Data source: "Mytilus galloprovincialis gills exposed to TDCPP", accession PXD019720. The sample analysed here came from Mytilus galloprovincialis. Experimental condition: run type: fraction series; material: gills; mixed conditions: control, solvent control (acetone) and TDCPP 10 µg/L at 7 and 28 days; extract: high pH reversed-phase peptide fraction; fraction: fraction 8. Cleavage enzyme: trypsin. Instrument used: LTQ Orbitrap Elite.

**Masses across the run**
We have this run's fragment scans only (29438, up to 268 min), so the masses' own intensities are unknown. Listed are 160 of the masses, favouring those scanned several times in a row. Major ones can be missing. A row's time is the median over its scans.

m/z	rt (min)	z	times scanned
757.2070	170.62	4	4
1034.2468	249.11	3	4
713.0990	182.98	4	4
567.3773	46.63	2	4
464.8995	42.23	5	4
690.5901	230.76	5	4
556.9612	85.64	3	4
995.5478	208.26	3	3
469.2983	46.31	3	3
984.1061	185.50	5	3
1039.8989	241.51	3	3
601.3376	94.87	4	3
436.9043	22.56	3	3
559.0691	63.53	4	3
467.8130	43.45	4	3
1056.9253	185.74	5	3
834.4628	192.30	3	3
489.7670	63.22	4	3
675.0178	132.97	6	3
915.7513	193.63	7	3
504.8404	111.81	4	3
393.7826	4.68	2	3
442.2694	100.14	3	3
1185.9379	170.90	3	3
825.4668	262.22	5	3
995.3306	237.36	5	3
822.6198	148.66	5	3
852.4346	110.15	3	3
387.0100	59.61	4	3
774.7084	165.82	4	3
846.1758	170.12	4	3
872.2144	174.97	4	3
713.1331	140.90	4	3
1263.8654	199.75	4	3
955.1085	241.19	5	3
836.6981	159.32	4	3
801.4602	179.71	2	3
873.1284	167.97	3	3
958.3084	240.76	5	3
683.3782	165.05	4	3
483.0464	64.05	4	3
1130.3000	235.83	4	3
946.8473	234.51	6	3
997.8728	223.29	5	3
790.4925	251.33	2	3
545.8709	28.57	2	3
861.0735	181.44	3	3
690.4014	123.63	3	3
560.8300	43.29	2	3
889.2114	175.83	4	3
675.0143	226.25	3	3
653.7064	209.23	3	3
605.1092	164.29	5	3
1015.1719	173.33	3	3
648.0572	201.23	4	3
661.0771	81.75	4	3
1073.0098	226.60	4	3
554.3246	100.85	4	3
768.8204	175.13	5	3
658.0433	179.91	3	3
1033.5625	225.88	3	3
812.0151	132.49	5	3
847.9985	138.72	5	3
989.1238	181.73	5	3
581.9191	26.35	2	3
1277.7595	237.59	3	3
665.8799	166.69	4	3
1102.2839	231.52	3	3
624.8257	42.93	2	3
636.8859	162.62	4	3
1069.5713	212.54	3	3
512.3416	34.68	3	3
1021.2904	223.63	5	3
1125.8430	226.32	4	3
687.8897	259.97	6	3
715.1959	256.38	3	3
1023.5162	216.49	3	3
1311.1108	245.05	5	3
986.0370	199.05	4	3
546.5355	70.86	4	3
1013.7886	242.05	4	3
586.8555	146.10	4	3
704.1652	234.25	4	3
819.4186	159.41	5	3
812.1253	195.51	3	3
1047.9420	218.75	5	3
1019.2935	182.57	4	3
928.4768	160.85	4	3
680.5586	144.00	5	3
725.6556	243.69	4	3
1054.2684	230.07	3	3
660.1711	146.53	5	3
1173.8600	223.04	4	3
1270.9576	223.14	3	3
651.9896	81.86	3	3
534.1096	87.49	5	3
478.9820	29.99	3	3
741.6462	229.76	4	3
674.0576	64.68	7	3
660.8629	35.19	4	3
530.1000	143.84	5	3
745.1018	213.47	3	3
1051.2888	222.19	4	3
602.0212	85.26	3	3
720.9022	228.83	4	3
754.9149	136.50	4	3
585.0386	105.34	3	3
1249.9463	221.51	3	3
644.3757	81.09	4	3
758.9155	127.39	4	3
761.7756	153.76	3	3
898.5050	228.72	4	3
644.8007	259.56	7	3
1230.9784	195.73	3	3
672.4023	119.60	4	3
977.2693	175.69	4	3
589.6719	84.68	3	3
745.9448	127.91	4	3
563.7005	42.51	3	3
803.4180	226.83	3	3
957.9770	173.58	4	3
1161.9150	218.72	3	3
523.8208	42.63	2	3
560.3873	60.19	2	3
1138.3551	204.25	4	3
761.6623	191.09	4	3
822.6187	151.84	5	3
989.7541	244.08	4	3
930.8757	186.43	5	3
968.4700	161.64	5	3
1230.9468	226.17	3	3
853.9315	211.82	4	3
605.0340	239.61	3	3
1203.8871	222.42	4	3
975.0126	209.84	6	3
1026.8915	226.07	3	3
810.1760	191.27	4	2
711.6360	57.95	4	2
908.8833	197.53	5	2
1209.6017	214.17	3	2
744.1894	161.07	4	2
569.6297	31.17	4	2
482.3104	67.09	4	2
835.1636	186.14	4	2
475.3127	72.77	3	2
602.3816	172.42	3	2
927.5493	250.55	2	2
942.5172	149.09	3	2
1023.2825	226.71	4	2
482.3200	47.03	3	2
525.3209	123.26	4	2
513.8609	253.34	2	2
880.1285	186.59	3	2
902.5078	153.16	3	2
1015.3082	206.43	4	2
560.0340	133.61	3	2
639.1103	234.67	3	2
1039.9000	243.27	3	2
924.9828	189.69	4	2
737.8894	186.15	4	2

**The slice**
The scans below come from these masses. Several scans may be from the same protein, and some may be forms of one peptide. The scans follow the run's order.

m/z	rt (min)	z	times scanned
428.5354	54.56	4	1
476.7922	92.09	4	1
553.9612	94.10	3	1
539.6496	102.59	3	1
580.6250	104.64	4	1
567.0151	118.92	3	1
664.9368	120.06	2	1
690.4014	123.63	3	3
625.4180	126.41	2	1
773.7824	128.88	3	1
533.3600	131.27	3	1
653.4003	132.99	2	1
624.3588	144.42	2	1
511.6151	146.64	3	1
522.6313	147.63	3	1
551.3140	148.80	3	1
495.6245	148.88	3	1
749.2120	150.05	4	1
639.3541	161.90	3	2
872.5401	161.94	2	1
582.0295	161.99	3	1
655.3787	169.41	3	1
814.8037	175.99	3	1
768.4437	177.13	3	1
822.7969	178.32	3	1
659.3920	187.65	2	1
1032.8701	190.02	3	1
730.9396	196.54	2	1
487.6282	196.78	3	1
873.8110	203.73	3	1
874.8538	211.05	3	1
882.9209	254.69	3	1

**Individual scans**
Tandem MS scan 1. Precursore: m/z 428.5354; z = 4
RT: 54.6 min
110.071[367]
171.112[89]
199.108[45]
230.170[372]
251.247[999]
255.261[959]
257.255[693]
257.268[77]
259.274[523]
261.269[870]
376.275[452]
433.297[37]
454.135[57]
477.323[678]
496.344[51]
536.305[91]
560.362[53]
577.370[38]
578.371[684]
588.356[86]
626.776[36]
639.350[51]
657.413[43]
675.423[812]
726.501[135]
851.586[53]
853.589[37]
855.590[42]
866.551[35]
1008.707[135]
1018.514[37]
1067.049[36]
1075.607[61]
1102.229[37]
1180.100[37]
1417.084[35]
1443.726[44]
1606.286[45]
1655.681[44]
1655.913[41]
Likeliest peptide: (tmt)-K(tmt)RPPVPTTK(tmt) (90%)
Protein: Enkurin (Enkurin, N0E3X2)
Matched peaks:
675.423	y4+
578.371	y3+
477.323	y2+
376.275	y1+
230.170	cleaved tag
726.501	b2-NH3+
560.362	y3-H2O+
657.413	y4-H2O+

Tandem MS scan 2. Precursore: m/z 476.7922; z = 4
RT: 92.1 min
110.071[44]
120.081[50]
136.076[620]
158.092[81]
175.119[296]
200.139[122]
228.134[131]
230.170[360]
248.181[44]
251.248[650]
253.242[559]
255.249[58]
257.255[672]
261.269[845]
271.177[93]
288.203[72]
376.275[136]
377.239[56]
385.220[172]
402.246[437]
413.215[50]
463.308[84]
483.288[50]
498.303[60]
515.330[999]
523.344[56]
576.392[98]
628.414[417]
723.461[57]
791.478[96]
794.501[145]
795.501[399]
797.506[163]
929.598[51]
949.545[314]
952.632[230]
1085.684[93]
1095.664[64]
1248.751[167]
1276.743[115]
Likeliest peptide: (tmt)-RK(tmt)PDGTYIINLR (99%)
Protein: Small ribosomal subunit protein uS2 (MGAL_10B014739, A0A8B6EKC0)
Matched peaks:
515.330	y4+
136.076	Y immonium
402.246	y3+
628.414	y5+
230.170	cleaved tag
949.545	y8+
175.119	y1+
385.220	y3-NH3+
1248.751	a7+
228.134	int(IN)
200.139	int(IN-CO)
1276.743	b7+
791.478	y6+
271.177	y2-NH3+
158.092	y1-NH3+
288.203	y2+
1095.664	b6-H2O+
498.303	y4-NH3+

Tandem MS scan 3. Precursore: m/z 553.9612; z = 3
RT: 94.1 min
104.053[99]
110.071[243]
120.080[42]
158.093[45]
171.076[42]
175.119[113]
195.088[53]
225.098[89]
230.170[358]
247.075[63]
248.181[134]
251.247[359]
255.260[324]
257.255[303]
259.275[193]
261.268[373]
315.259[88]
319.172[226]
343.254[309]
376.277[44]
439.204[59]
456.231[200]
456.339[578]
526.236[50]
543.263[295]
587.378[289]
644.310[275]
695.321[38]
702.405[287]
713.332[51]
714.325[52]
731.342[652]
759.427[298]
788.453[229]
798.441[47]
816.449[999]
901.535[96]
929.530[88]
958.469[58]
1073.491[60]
Likeliest peptide: (tmt)-LLMDGGLSTSHGSR (99%)
Protein: Shell nacre collagen-like protein 1 (A0A0K0PUP6)
Matched peaks:
816.449	b6+
731.342	y7+
456.339	b2+
230.170	cleaved tag
343.254	b1+
759.427	b5+
543.263	y5+
587.378	b3+
702.405	b4+
644.310	y6+
110.071	H immonium
788.453	a6+
319.172	y3+
456.231	y4+
175.119	y1+
104.053	M immonium
901.535	a7+
225.098	int(SH)
315.259	a1+
929.530	b7+
247.075	int(MD)
1073.491	y11+
439.204	y4-NH3+
958.469	y10+
195.088	int(HG)
713.332	y7-H2O+
526.236	y5-NH3+
798.441	b6-H2O+
158.093	y1-NH3+

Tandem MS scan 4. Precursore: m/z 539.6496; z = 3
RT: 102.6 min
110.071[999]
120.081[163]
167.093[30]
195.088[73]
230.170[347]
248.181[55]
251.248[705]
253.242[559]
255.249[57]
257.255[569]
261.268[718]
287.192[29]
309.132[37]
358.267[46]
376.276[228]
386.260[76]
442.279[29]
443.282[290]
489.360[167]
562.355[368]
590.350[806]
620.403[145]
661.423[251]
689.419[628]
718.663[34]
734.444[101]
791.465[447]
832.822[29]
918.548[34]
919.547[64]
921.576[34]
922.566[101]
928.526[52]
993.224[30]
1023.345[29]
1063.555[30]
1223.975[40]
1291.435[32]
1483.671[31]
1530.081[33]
Likeliest peptide: (tmt)-GVGFVHGNMLK(tmt) (99%)
Protein: Arylsulfatase B (MGAL_10B003048, A0A8B6HDV2)
Matched peaks:
110.071	H immonium
590.350	b4+
689.419	b5+
791.465	y5+
562.355	a4+
230.170	cleaved tag
443.282	b3+
661.423	a5+
376.276	y1+
489.360	y2+
120.081	F immonium
620.403	y3+
734.444	y4+
386.260	b2+
195.088	int(HG)
928.526	y6+
358.267	a2+
309.132	int(HGN)
167.093	int(HG-CO)
287.192	b1+

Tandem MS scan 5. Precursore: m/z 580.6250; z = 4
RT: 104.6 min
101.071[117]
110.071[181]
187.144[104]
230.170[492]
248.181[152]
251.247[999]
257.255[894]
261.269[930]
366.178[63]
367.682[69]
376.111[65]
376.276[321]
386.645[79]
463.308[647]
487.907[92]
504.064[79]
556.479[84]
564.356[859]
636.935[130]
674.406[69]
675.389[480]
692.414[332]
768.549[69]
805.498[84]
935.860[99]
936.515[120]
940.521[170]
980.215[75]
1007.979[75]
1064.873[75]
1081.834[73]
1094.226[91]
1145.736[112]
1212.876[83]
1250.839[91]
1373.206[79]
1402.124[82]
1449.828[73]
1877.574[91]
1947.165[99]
Likeliest peptide: (tmt)-K(tmt)K(tmt)DLGALTLQTSK(tmt) (90%)
Protein: Profilin (MGAL_10B041021, A0A8B6FT25)
Matched peaks:
564.356	y3+
463.308	y2+
230.170	cleaved tag
675.389	y4-NH3+
692.414	y4+
376.276	y1+
101.071	Q immonium
805.498	y5+
674.406	y4-H2O+

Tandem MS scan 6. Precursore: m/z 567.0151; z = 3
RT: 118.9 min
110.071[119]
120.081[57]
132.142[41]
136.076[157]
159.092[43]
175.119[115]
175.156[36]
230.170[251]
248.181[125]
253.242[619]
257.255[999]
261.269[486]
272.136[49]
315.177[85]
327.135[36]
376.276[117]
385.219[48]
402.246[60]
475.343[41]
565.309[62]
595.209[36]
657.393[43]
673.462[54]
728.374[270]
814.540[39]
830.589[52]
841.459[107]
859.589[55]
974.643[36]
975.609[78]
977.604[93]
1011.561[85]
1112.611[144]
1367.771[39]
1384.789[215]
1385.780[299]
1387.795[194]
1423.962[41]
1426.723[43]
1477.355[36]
Likeliest peptide: (tmt)-K(tmt)TGLIYYIGGR (99%)
Protein: C-type lectin domain-containing protein (MGAL_10B092243A, A0A8B6CV91)
Matched peaks:
728.374	y6+
230.170	cleaved tag
136.076	Y immonium
1112.611	y10+
175.119	y1+
841.459	y7+
1011.561	y9+
565.309	y5+
402.246	y4+
272.136	y3-NH3+
385.219	y4-NH3+

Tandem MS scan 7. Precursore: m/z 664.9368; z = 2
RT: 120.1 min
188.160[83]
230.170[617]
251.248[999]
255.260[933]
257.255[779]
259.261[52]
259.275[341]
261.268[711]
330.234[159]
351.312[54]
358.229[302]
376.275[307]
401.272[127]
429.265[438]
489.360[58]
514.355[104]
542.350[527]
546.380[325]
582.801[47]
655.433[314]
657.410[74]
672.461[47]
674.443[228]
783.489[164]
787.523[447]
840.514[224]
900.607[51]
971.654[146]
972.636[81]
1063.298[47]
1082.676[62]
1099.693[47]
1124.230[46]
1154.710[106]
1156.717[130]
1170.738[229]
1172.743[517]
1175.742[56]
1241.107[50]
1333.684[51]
Likeliest peptide: (tmt)-QAILQGLK(tmt) (99%)
Protein: Enkurin (Enkurin, N0E3X2)
Matched peaks:
230.170	cleaved tag
542.350	b3+
787.523	y5+
429.265	b2+
546.380	y3+
655.433	b4+
376.275	y1+
358.229	b1+
674.443	y4+
840.514	b6+
783.489	b5+
330.234	a1+
401.272	a2+
514.355	a3+
657.410	y4-NH3+
489.360	y2+
900.607	y6+

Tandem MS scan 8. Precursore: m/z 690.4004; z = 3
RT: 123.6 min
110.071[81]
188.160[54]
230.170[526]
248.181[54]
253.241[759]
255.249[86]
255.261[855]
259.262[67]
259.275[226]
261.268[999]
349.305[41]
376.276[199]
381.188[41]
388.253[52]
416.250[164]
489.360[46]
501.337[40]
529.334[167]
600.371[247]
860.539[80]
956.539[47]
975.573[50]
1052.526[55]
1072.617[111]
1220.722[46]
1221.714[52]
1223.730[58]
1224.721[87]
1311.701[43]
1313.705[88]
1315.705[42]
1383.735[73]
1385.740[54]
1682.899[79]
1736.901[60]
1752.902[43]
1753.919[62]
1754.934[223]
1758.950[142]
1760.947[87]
Likeliest peptide: (tmt)-WLAPGSRPDNGSLIK(tmt) (99%)
Protein: Dihydropteridine reductase (MGAL_10B048797, A0A8B6E8V1)
Matched peaks:
230.170	cleaved tag
600.371	b3+
376.276	y1+
529.334	b2+
416.250	b1+
1072.617	y8+
860.539	y6+
388.253	a1+
975.573	y7+
489.360	y2+
501.337	a2+

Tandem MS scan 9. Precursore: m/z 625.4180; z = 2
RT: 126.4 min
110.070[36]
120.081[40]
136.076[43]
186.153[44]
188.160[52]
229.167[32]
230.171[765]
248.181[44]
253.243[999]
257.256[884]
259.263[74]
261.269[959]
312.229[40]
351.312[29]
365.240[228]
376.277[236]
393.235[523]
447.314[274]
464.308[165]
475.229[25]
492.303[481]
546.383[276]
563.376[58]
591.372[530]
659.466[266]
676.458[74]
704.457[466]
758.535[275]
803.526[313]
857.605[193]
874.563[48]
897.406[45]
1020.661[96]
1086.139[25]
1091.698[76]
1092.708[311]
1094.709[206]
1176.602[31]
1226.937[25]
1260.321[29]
Likeliest peptide: (tmt)-YVVLVAK(tmt) (99%)
Protein: alpha-L-fucosidase (MGAL_10B060485, A0A8B6HR56)
Matched peaks:
230.171	cleaved tag
591.372	b3+
393.235	b1+
492.303	b2+
704.457	b4+
803.526	b5+
546.383	y3+
758.535	y5+
447.314	y2+
659.466	y4+
376.277	y1+
365.240	a1+
857.605	y6+
464.308	a2+
676.458	a4+
563.376	a3+
874.563	b6+
136.076	Y immonium
312.229	int(VVL)

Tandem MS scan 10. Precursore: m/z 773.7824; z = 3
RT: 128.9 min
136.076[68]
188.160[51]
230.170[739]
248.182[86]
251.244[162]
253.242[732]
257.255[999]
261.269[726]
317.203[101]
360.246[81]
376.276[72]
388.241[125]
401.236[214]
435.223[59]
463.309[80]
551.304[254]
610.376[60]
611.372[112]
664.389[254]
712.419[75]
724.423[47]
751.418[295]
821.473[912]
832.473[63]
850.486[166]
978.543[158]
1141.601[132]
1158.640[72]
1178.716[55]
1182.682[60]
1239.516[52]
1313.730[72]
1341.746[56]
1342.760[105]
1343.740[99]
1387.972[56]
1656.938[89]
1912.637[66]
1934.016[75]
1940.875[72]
Likeliest peptide: (tmt)-SAYLSVQYK(tmt)PNFSK(tmt) (99%)
Protein: Neural cell adhesion molecule (MGAL_10B029499, A0A8B6EEA4)
Matched peaks:
821.473	y5+
230.170	cleaved tag
751.418	b5+
664.389	b4+
551.304	b3+
850.486	b6+
978.543	b7+
1141.601	b8+
388.241	b2+
317.203	b1+
360.246	a2+
463.309	y2+
376.276	y1+
136.076	Y immonium
832.473	b6-H2O+
610.376	y3+
435.223	int(AYLS)
1178.716	y6+
724.423	y4+

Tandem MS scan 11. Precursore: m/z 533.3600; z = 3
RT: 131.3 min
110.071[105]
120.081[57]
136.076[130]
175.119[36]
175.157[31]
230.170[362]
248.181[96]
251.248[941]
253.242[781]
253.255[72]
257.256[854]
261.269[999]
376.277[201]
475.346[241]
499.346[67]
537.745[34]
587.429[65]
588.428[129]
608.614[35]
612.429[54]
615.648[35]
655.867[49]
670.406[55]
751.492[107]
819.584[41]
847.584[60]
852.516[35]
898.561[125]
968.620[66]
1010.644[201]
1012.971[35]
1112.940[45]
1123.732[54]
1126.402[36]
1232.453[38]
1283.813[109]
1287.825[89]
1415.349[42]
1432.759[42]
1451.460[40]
Likeliest peptide: (tmt)-K(tmt)LFYIVK(tmt) (99%)
Protein: leucine--tRNA ligase (MGAL_10B060990, A0A8B6HAP3)
Matched peaks:
230.170	cleaved tag
475.346	y2+
376.277	y1+
1010.644	b4+
136.076	Y immonium
588.428	y3+
898.561	y5+
751.492	y4+
587.429	b1+
847.584	b3+
120.081	F immonium
1123.732	b5+
819.584	a3+

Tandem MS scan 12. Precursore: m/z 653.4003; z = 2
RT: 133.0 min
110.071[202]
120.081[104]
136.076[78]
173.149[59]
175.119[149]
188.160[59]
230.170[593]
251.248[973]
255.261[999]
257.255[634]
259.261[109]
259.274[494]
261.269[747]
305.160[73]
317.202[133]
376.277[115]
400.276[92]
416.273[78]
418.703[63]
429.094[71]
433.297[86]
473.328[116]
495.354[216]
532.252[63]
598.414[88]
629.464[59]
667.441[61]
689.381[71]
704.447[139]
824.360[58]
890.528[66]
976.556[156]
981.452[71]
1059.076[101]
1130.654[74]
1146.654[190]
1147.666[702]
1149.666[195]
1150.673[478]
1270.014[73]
Likeliest peptide: (tmt)-SVWSLAGK(tmt) (90%)
Protein: Vitellogenin domain-containing protein (MGAL_10B076141, A0A8B6HLJ4)
Matched peaks:
230.170	cleaved tag
704.447	y5+
317.202	b1+
376.277	y1+
433.297	y2+
416.273	b2+
689.381	b4+
890.528	y6+

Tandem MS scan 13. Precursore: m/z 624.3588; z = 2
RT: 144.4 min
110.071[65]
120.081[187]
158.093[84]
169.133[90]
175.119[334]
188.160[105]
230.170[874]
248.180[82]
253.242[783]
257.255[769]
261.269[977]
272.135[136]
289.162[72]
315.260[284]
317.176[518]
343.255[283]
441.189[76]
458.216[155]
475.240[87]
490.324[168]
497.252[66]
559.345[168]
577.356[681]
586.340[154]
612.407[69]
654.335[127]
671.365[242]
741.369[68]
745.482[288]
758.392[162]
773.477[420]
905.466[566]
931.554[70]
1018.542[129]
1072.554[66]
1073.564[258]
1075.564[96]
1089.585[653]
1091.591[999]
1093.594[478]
Likeliest peptide: (tmt)-IFSPVWNR (99%)
Protein: Glucose-6-phosphate 1-dehydrogenase (MGAL_10B052569, A0A8B6F4F8)
Matched peaks:
230.170	cleaved tag
577.356	b3+
905.466	y7+
773.477	b5+
175.119	y1+
745.482	a5+
315.260	a1+
343.255	b1+
671.365	y5+
120.081	F immonium
490.324	b2+
559.345	b3-H2O+
758.392	y6+
458.216	y3-NH3+
272.135	y2-NH3+
654.335	y5-NH3+
475.240	y3+
158.093	y1-NH3+
289.162	y2+
741.369	y6-NH3+
497.252	int(PVWN)

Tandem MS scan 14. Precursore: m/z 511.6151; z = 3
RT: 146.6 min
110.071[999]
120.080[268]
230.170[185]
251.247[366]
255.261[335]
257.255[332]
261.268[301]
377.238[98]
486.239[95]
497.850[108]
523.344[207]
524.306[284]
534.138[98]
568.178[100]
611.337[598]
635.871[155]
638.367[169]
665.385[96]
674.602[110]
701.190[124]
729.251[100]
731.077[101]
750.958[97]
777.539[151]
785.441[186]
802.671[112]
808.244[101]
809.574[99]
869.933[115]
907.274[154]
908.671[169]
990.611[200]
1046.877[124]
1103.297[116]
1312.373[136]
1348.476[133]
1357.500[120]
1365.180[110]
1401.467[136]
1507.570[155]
Likeliest peptide: (tmt)-FFSHFDFK(tmt) (99%)
Protein: Speckle targeted PIP5K1A-regulated poly(A) polymerase (MGAL_10B014408, A0A8B6EVB3)
Matched peaks:
110.071	H immonium
611.337	b3+
524.306	b2+
120.080	F immonium
523.344	y2+
785.441	y4+
230.170	cleaved tag
638.367	y3+
377.238	b1+

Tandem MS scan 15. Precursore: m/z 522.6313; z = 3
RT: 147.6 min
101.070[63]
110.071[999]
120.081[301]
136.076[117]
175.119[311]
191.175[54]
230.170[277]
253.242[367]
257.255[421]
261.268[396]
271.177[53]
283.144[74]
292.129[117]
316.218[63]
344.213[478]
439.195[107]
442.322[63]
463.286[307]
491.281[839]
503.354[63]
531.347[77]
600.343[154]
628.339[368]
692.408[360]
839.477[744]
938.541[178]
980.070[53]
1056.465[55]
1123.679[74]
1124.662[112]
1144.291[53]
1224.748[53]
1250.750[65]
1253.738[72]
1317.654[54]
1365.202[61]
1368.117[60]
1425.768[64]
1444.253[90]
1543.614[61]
Likeliest peptide: (tmt)-NFHVFYQLLR (99%)
Protein: Myosin I (MGAL_10B086780, A0A8B6BF42)
Matched peaks:
110.071	H immonium
491.281	b2+
839.477	y6+
344.213	b1+
628.339	b3+
692.408	y5+
175.119	y1+
463.286	a2+
120.081	F immonium
230.170	cleaved tag
938.541	y7+
600.343	a3+
292.129	int(YQ)
136.076	Y immonium
439.195	int(FYQ)
316.218	a1+
101.070	Q immonium
271.177	y2-NH3+

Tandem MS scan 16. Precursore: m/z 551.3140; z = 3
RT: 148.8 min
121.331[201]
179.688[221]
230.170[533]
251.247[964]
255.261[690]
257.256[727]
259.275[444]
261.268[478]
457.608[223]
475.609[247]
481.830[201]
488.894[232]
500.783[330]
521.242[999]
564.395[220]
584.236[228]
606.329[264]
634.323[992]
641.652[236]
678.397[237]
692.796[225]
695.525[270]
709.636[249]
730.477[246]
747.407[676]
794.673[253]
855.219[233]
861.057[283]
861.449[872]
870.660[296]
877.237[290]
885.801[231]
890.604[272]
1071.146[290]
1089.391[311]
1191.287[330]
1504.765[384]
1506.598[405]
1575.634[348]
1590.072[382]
Likeliest peptide: (tmt)-MC(cam)LLNIASSGK(tmt) (98%)
Protein: Alpha-1,4 glucan phosphorylase (MGAL_10B047227, A0A8B6CW94)
Matched peaks:
521.242	b2+
634.323	b3+
861.449	b5+
747.407	b4+
230.170	cleaved tag
606.329	a3+
678.397	y5+

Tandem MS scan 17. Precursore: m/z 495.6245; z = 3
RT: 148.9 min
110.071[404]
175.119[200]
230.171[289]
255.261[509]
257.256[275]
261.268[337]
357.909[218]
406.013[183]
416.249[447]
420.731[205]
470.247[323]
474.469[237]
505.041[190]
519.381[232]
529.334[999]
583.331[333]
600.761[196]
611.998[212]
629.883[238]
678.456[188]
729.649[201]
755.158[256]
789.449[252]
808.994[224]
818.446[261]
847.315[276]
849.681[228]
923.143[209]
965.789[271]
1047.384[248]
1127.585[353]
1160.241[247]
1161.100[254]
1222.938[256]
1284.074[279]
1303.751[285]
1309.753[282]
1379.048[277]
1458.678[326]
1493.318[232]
Likeliest peptide: (tmt)-WLPYLLHSAR (99%)
Protein: Uncharacterized protein (MGAL_10B078779, A0A8B6C7E0)
Matched peaks:
529.334	b2+
416.249	b1+
110.071	H immonium
583.331	y5+
470.247	y4+
230.171	cleaved tag
789.449	b4+
175.119	y1+

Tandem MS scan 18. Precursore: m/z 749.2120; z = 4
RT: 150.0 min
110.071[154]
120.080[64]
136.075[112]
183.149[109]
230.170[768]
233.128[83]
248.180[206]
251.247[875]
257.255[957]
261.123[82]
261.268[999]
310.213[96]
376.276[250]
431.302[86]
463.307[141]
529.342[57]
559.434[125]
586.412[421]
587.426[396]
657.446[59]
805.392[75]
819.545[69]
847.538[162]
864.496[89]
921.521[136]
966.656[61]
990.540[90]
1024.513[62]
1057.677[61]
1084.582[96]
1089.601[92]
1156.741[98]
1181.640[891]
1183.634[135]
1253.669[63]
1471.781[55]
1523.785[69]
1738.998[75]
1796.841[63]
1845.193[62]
Likeliest peptide: (tmt)-K(tmt)PYPIVVLSK(tmt)PYGDYPLK(tmt) (99%)
Protein: Neural cell adhesion molecule (MGAL_10B029499, A0A8B6EEA4)
Matched peaks:
1181.640	y8+
230.170	cleaved tag
586.412	y3+
587.426	b1+
376.276	y1+
847.538	b3+
921.521	y6+
559.434	a1+
136.075	Y immonium
1156.741	b6+
1084.582	y7+
310.213	int(PIV)
864.496	y5+
1738.998	y11+
819.545	a3+
1057.677	b5+
657.446	int(VLSK(tmt))
529.342	b5++

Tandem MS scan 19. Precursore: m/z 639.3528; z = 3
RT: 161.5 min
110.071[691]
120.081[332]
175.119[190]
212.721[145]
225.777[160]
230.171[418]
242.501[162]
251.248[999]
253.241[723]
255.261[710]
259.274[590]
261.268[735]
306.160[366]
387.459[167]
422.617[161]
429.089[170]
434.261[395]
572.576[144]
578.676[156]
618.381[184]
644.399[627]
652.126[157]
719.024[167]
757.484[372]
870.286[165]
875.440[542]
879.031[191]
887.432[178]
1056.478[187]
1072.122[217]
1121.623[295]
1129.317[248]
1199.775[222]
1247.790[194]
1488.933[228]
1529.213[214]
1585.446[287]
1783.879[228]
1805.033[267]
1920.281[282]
Likeliest peptide: (tmt)-GFPIIFHGVIGQDMR (85%)
Protein: RNA helicase (MGAL_10B045498, A0A8B6FUX1)
Matched peaks:
110.071	H immonium
644.399	b4+
875.440	y8+
230.171	cleaved tag
434.261	b2+
757.484	b5+
306.160	y2+
120.081	F immonium
175.119	y1+

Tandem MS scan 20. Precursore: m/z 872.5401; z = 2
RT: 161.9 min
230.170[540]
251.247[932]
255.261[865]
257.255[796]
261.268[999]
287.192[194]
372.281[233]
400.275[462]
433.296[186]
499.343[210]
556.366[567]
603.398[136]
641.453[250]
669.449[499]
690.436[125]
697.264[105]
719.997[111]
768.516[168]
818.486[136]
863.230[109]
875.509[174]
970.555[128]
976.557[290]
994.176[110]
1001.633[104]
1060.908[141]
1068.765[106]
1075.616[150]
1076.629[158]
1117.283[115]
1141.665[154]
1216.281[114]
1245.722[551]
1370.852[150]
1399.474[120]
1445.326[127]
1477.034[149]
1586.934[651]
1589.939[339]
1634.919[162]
Likeliest peptide: (tmt)-GLVGLVTGGASGLGK(tmt) (99%)
Protein: 3-hydroxyacyl-CoA dehydrogenase type-2 (U3GM45)
Matched peaks:
556.366	b4+
1245.722	y12+
230.170	cleaved tag
669.449	b5+
400.275	b2+
976.557	y9+
641.453	a5+
372.281	a2+
499.343	b3+
287.192	b1+
433.296	y2+
875.509	y8+
768.516	b6+
1076.629	y10+ isotope
1141.665	b11+
1075.616	y10+
603.398	y4+
818.486	y7+
690.436	y5+

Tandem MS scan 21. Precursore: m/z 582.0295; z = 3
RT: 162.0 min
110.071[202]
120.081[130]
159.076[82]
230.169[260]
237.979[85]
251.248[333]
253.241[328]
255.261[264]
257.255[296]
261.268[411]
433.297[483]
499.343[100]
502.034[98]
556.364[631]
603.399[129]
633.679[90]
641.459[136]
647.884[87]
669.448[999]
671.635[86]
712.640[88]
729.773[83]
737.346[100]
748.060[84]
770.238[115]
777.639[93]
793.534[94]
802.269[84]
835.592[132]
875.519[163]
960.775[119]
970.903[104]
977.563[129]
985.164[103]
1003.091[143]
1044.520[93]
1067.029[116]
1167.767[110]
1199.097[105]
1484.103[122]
The same neutral mass as scan 20, in a different charge state and at about the same time. Shared peaks include scan 20's b3+, b4+, b5+, y2+, y4+ and y8+.
Likeliest peptide: (tmt)-GLVGLVTGGASGLGK(tmt) (90%)
Protein: 3-hydroxyacyl-CoA dehydrogenase type-2 (U3GM45)
Matched peaks:
669.448	b5+
556.364	b4+
433.297	y2+
230.169	cleaved tag
875.519	y8+
603.399	y4+
499.343	b3+

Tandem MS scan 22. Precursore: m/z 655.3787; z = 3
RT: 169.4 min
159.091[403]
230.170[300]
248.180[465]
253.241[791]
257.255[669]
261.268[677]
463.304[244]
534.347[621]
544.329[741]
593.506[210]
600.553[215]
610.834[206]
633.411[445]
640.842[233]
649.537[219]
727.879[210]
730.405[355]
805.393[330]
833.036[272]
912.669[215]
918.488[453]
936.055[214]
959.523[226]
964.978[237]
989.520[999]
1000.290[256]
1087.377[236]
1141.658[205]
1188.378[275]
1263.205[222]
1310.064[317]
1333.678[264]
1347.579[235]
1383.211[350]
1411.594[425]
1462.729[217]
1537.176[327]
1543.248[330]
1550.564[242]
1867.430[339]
Likeliest peptide: (tmt)-QSVWTSAISAAVASK(tmt) (99%)
Protein: Dihydropteridine reductase (MGAL_10B048797, A0A8B6E8V1)
Matched peaks:
989.520	b7+
544.329	b3+
534.347	y3+
918.488	b6+
633.411	y4+
159.091	W immonium
730.405	b4+
230.170	cleaved tag
463.304	y2+

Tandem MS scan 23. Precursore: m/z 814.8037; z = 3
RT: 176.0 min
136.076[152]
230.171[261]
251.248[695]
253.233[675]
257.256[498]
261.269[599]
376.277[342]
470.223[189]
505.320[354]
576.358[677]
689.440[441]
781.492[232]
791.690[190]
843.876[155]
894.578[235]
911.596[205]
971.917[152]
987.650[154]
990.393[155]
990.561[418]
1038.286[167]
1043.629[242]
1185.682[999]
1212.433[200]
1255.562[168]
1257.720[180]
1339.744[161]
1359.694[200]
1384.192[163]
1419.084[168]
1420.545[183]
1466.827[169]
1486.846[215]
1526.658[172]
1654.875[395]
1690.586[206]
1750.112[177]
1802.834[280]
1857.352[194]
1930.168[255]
Likeliest peptide: (tmt)-RWLLLC(cam)NPGLSDVIAEK(tmt) (99%)
Protein: Alpha-1,4 glucan phosphorylase (MGAL_10B047227, A0A8B6CW94)
Matched peaks:
1185.682	b7+
576.358	y3+
689.440	y4+
990.561	y7+
1654.875	b12+
505.320	y2+
376.277	y1+
230.171	cleaved tag
894.578	b5-NH3+
781.492	b4-NH3+
911.596	b5+
470.223	int(PGLSD)
1257.720	y10+
1339.744	b9+

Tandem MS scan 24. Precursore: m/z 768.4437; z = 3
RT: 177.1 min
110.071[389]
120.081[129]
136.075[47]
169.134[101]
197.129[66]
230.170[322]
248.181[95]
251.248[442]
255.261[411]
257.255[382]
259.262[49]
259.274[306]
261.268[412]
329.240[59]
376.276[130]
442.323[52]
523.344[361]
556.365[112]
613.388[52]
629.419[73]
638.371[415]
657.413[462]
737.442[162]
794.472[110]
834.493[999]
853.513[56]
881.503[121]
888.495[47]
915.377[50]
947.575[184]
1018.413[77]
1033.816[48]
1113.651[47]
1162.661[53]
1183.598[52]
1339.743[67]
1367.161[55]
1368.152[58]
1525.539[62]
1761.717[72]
Likeliest peptide: (tmt)-VLNTHSLFSQLPVDFK(tmt) (99%)
Protein: Sulfotransferase domain-containing protein (MGAL_10B039378, A0A8B6GB56)
Matched peaks:
834.493	y5+
657.413	b4+
638.371	y3+
110.071	H immonium
523.344	y2+
230.170	cleaved tag
947.575	y6+
737.442	y4+
376.276	y1+
120.081	F immonium
881.503	b6+
556.365	b3+
794.472	b5+
169.134	int(PV-CO)
629.419	a4+
197.129	int(PV)
329.240	b1+
853.513	a6+
1162.661	y8+
442.323	b2+

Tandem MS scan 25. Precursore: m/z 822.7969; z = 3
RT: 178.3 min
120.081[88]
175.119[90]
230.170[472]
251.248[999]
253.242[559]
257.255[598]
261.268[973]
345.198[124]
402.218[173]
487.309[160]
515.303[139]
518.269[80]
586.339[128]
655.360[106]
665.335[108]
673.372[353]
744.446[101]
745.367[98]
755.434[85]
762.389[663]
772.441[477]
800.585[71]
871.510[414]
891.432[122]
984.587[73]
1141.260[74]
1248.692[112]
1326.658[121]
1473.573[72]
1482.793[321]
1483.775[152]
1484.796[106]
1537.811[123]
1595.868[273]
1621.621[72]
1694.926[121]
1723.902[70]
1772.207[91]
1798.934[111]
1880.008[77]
Likeliest peptide: (tmt)-DGIASVVISFK(tmt)EPFGTQGR (99%)
Protein: Glucose-6-phosphate 1-dehydrogenase (MGAL_10B052569, A0A8B6F4F8)
Matched peaks:
762.389	y7+
772.441	b6+
230.170	cleaved tag
871.510	b7+
673.372	b5+
1482.793	y11+
1595.868	y12+
402.218	b2+
487.309	a3+
515.303	b3+
586.339	b4+
345.198	b1+
891.432	y8+
1248.692	y9+
665.335	y6+
655.360	b5-H2O+
744.446	a6+
745.367	y7-NH3+
175.119	y1+
120.081	F immonium
518.269	y5+
984.587	b8+

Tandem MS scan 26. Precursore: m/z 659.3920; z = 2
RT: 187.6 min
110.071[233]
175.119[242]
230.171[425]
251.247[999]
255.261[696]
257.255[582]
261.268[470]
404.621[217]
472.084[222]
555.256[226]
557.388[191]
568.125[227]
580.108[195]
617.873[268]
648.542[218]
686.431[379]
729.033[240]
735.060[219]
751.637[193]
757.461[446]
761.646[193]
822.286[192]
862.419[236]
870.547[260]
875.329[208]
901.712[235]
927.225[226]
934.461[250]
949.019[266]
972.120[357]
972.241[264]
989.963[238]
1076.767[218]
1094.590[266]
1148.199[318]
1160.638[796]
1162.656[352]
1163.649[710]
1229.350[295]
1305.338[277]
Likeliest peptide: (tmt)-TLLEALLC(cam)R (75%)
Protein: G protein-coupled receptor kinase (MGAL_10B032555, A0A8B6DV23), if the peptide is right
Matched peaks:
757.461	b5+
230.171	cleaved tag
686.431	b4+
870.547	b6+
175.119	y1+
557.388	b3+

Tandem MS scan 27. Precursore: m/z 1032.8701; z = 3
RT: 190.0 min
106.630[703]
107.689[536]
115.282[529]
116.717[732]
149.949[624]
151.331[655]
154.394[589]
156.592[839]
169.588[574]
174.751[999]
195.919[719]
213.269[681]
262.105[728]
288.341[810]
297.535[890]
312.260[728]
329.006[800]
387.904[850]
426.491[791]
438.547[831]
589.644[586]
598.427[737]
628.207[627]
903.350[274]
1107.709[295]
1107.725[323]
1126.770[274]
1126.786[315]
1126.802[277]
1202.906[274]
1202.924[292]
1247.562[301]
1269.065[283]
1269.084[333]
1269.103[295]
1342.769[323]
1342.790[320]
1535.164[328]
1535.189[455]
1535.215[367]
Likeliest peptide: unidentified

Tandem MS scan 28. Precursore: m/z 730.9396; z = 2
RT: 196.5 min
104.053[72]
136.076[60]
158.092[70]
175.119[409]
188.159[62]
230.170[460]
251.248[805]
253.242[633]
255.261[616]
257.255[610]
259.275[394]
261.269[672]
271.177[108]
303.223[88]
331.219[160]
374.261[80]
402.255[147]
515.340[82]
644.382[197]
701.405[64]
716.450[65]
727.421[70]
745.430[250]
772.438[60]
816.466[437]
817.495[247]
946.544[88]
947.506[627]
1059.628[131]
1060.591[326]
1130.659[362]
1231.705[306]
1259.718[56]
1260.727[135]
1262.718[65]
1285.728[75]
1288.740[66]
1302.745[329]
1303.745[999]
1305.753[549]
Likeliest peptide: (tmt)-TALETAMLLLR (99%)
Protein: T-complex protein 1 subunit gamma (MGAL_10B045518, A0A8B6E7D7)
Matched peaks:
947.506	b7+
230.170	cleaved tag
816.466	b6+
175.119	y1+
1130.659	y10+
1060.591	b8+
745.430	b5+
817.495	y7+
644.382	b4+
331.219	b1+
402.255	b2+
1059.628	y9+
271.177	y2-NH3+
946.544	y8+
303.223	a1+
515.340	b3+
374.261	a2+
104.053	M immonium
727.421	b5-H2O+
158.092	y1-NH3+
716.450	y6+

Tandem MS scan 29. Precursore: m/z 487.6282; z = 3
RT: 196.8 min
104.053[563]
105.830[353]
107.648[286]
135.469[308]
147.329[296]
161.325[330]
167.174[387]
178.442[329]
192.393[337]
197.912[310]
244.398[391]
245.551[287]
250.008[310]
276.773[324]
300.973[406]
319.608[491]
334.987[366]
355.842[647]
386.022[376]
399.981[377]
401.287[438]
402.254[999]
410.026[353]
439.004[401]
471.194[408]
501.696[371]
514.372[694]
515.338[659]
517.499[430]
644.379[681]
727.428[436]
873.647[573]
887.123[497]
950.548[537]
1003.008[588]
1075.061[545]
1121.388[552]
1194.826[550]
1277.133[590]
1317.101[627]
Same neutral mass as scan 28, in a different charge state and at about the same time. The peaks in common include that scan's b2+, b3+ and b4+.
Likeliest peptide: (tmt)-TALETAMLLLR (98%)
Protein: T-complex protein 1 subunit gamma (MGAL_10B045518, A0A8B6E7D7)
Matched peaks:
402.254	b2+
514.372	y4+
644.379	b4+
515.338	b3+
104.053	M immonium
401.287	y3+

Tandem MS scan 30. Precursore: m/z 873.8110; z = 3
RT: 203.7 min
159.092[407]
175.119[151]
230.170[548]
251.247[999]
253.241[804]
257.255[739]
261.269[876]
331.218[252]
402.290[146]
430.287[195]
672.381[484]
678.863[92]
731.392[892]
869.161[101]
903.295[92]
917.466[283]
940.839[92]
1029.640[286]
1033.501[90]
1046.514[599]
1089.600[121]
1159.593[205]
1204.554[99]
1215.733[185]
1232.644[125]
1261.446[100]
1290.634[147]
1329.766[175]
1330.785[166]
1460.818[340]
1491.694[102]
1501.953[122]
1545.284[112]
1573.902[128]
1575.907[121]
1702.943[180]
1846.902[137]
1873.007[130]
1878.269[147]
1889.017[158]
Likeliest peptide: (tmt)-TVWDWELMNSVK(tmt)PIWTR (99%)
Protein: Heat shock protein 90kDa beta (MGAL_10B072105, A0A8B6BR27)
Matched peaks:
731.392	b4+
1046.514	b6+
230.170	cleaved tag
672.381	y5+
159.092	W immonium
1460.818	y10+
1029.640	y6+
917.466	b5+
331.218	b1+
1159.593	b7+
430.287	b2+
1215.733	y8+
1702.943	y12+
1329.766	y9+
1889.017	y13+
175.119	y1+
1290.634	b8+
402.290	a2+
1573.902	y11+
1491.694	b10+

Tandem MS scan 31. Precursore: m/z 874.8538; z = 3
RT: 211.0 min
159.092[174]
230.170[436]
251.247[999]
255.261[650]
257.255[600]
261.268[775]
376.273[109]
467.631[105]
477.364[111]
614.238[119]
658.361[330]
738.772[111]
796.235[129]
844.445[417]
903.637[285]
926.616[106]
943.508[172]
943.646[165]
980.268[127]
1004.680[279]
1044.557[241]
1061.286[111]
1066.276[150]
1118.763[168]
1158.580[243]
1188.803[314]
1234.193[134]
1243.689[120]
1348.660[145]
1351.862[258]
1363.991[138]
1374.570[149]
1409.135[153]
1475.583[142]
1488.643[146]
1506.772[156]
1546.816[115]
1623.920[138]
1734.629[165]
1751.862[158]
Likeliest peptide: (tmt)-IGEEWVTNLYALTGLK(tmt)K(tmt) (99%)
Protein: Alpha-1,4 glucan phosphorylase (MGAL_10B047227, A0A8B6CW94)
Matched peaks:
230.170	cleaved tag
844.445	b5+
658.361	b4+
1188.803	y7+
903.637	y4+
1004.680	y5+
1351.862	y8+
1158.580	b8+
1044.557	b7+
159.092	W immonium
943.508	b6+
376.273	y1+

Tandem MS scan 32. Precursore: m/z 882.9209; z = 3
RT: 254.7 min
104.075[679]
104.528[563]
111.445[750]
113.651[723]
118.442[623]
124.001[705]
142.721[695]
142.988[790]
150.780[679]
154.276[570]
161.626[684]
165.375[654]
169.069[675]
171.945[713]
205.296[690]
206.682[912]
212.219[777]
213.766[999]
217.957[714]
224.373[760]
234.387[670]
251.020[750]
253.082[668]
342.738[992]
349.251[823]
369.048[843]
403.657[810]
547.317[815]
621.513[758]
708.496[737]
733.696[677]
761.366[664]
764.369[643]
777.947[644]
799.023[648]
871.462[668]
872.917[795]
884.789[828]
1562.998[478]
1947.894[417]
Likeliest peptide: unassigned

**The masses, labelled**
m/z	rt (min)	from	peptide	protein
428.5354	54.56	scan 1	(tmt)-K(tmt)RPPVPTTK(tmt)	Enkurin
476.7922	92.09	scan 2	(tmt)-RK(tmt)PDGTYIINLR	Small ribosomal subunit protein uS2 (A0A8B6EKC0)
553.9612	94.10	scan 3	(tmt)-LLMDGGLSTSHGSR	Shell nacre collagen-like protein 1 (A0A0K0PUP6)
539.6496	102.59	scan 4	(tmt)-GVGFVHGNMLK(tmt)	Arylsulfatase B (A0A8B6HDV2)
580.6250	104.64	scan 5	(tmt)-K(tmt)K(tmt)DLGALTLQTSK(tmt)	Profilin (A0A8B6FT25)
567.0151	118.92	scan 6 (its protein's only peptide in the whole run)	(tmt)-K(tmt)TGLIYYIGGR	C-type lectin domain-containing protein (A0A8B6CV91) (rests on one peptide)
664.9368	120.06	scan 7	(tmt)-QAILQGLK(tmt)	Enkurin
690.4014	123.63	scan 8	(tmt)-WLAPGSRPDNGSLIK(tmt)	Dihydropteridine reductase (A0A8B6E8V1)
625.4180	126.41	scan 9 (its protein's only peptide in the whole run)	(tmt)-YVVLVAK(tmt)	alpha-L-fucosidase (A0A8B6HR56) (rests on one peptide)
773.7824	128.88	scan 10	(tmt)-SAYLSVQYK(tmt)PNFSK(tmt)	Neural cell adhesion molecule (A0A8B6EEA4)
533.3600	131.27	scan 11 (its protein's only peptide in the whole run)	(tmt)-K(tmt)LFYIVK(tmt)	leucine--tRNA ligase (A0A8B6HAP3) (rests on one peptide)
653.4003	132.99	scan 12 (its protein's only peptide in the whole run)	(tmt)-SVWSLAGK(tmt)	Vitellogenin domain-containing protein (A0A8B6HLJ4) (rests on one peptide)
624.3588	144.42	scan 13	(tmt)-IFSPVWNR	Glucose-6-phosphate 1-dehydrogenase (A0A8B6F4F8)
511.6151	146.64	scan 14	(tmt)-FFSHFDFK(tmt)	Speckle targeted PIP5K1A-regulated poly(A) polymerase (A0A8B6EVB3)
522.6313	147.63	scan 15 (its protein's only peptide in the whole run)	(tmt)-NFHVFYQLLR	Myosin I (A0A8B6BF42) (rests on one peptide)
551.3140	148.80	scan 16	(tmt)-MC(cam)LLNIASSGK(tmt)	Alpha-1,4 glucan phosphorylase (A0A8B6CW94)
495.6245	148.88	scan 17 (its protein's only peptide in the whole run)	(tmt)-WLPYLLHSAR	Uncharacterized protein (A0A8B6C7E0) (rests on one peptide)
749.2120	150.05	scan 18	(tmt)-K(tmt)PYPIVVLSK(tmt)PYGDYPLK(tmt)	Neural cell adhesion molecule (A0A8B6EEA4)
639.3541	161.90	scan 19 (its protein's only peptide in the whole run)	(tmt)-GFPIIFHGVIGQDMR	RNA helicase (A0A8B6FUX1) (rests on one peptide)
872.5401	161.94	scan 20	(tmt)-GLVGLVTGGASGLGK(tmt)	3-hydroxyacyl-CoA dehydrogenase type-2 (U3GM45)
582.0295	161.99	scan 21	(tmt)-GLVGLVTGGASGLGK(tmt)	3-hydroxyacyl-CoA dehydrogenase type-2 (U3GM45)
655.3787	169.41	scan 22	(tmt)-QSVWTSAISAAVASK(tmt)	Dihydropteridine reductase (A0A8B6E8V1)
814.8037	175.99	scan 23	(tmt)-RWLLLC(cam)NPGLSDVIAEK(tmt)	Alpha-1,4 glucan phosphorylase (A0A8B6CW94)
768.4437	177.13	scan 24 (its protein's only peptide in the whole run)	(tmt)-VLNTHSLFSQLPVDFK(tmt)	Sulfotransferase domain-containing protein (A0A8B6GB56) (rests on one peptide)
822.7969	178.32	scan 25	(tmt)-DGIASVVISFK(tmt)EPFGTQGR	Glucose-6-phosphate 1-dehydrogenase (A0A8B6F4F8)
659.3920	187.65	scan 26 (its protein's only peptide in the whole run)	(tmt)-TLLEALLC(cam)R (uncertain)	G protein-coupled receptor kinase (A0A8B6DV23), if the peptide is right (rests on one peptide)
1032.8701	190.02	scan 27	unassigned	-
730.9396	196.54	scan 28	(tmt)-TALETAMLLLR	T-complex protein 1 subunit gamma (A0A8B6E7D7)
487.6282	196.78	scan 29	(tmt)-TALETAMLLLR	T-complex protein 1 subunit gamma (A0A8B6E7D7)
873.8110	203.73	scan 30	(tmt)-TVWDWELMNSVK(tmt)PIWTR	Heat shock protein 90kDa beta (A0A8B6BR27)
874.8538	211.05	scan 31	(tmt)-IGEEWVTNLYALTGLK(tmt)K(tmt)	Alpha-1,4 glucan phosphorylase (A0A8B6CW94)
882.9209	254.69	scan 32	unassigned	-

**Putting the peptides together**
- Scans 1 and 7: 2 peptides of Enkurin (Enkurin, N0E3X2). These scans cover residues 86-94 and 196-203 of its 256 residues.
- Scans 8 and 22: 2 peptides of Dihydropteridine reductase (MGAL_10B048797, A0A8B6E8V1). These scans cover residues 104-118 and 209-223 of its 237 residues.
- Scans 10 and 18: 2 peptides of Neural cell adhesion molecule (MGAL_10B029499, A0A8B6EEA4). These scans cover residues 401-414 and 607-624 of its 888 residues.
- Scans 13 and 25: 2 peptides of Glucose-6-phosphate 1-dehydrogenase (MGAL_10B052569, A0A8B6F4F8). These scans cover residues 252-278 of its 552 residues.
- Scans 16, 23 and 31: 3 peptides of Alpha-1,4 glucan phosphorylase (MGAL_10B047227, A0A8B6CW94). These scans cover residues 492-525 and 802-812 of its 855 residues.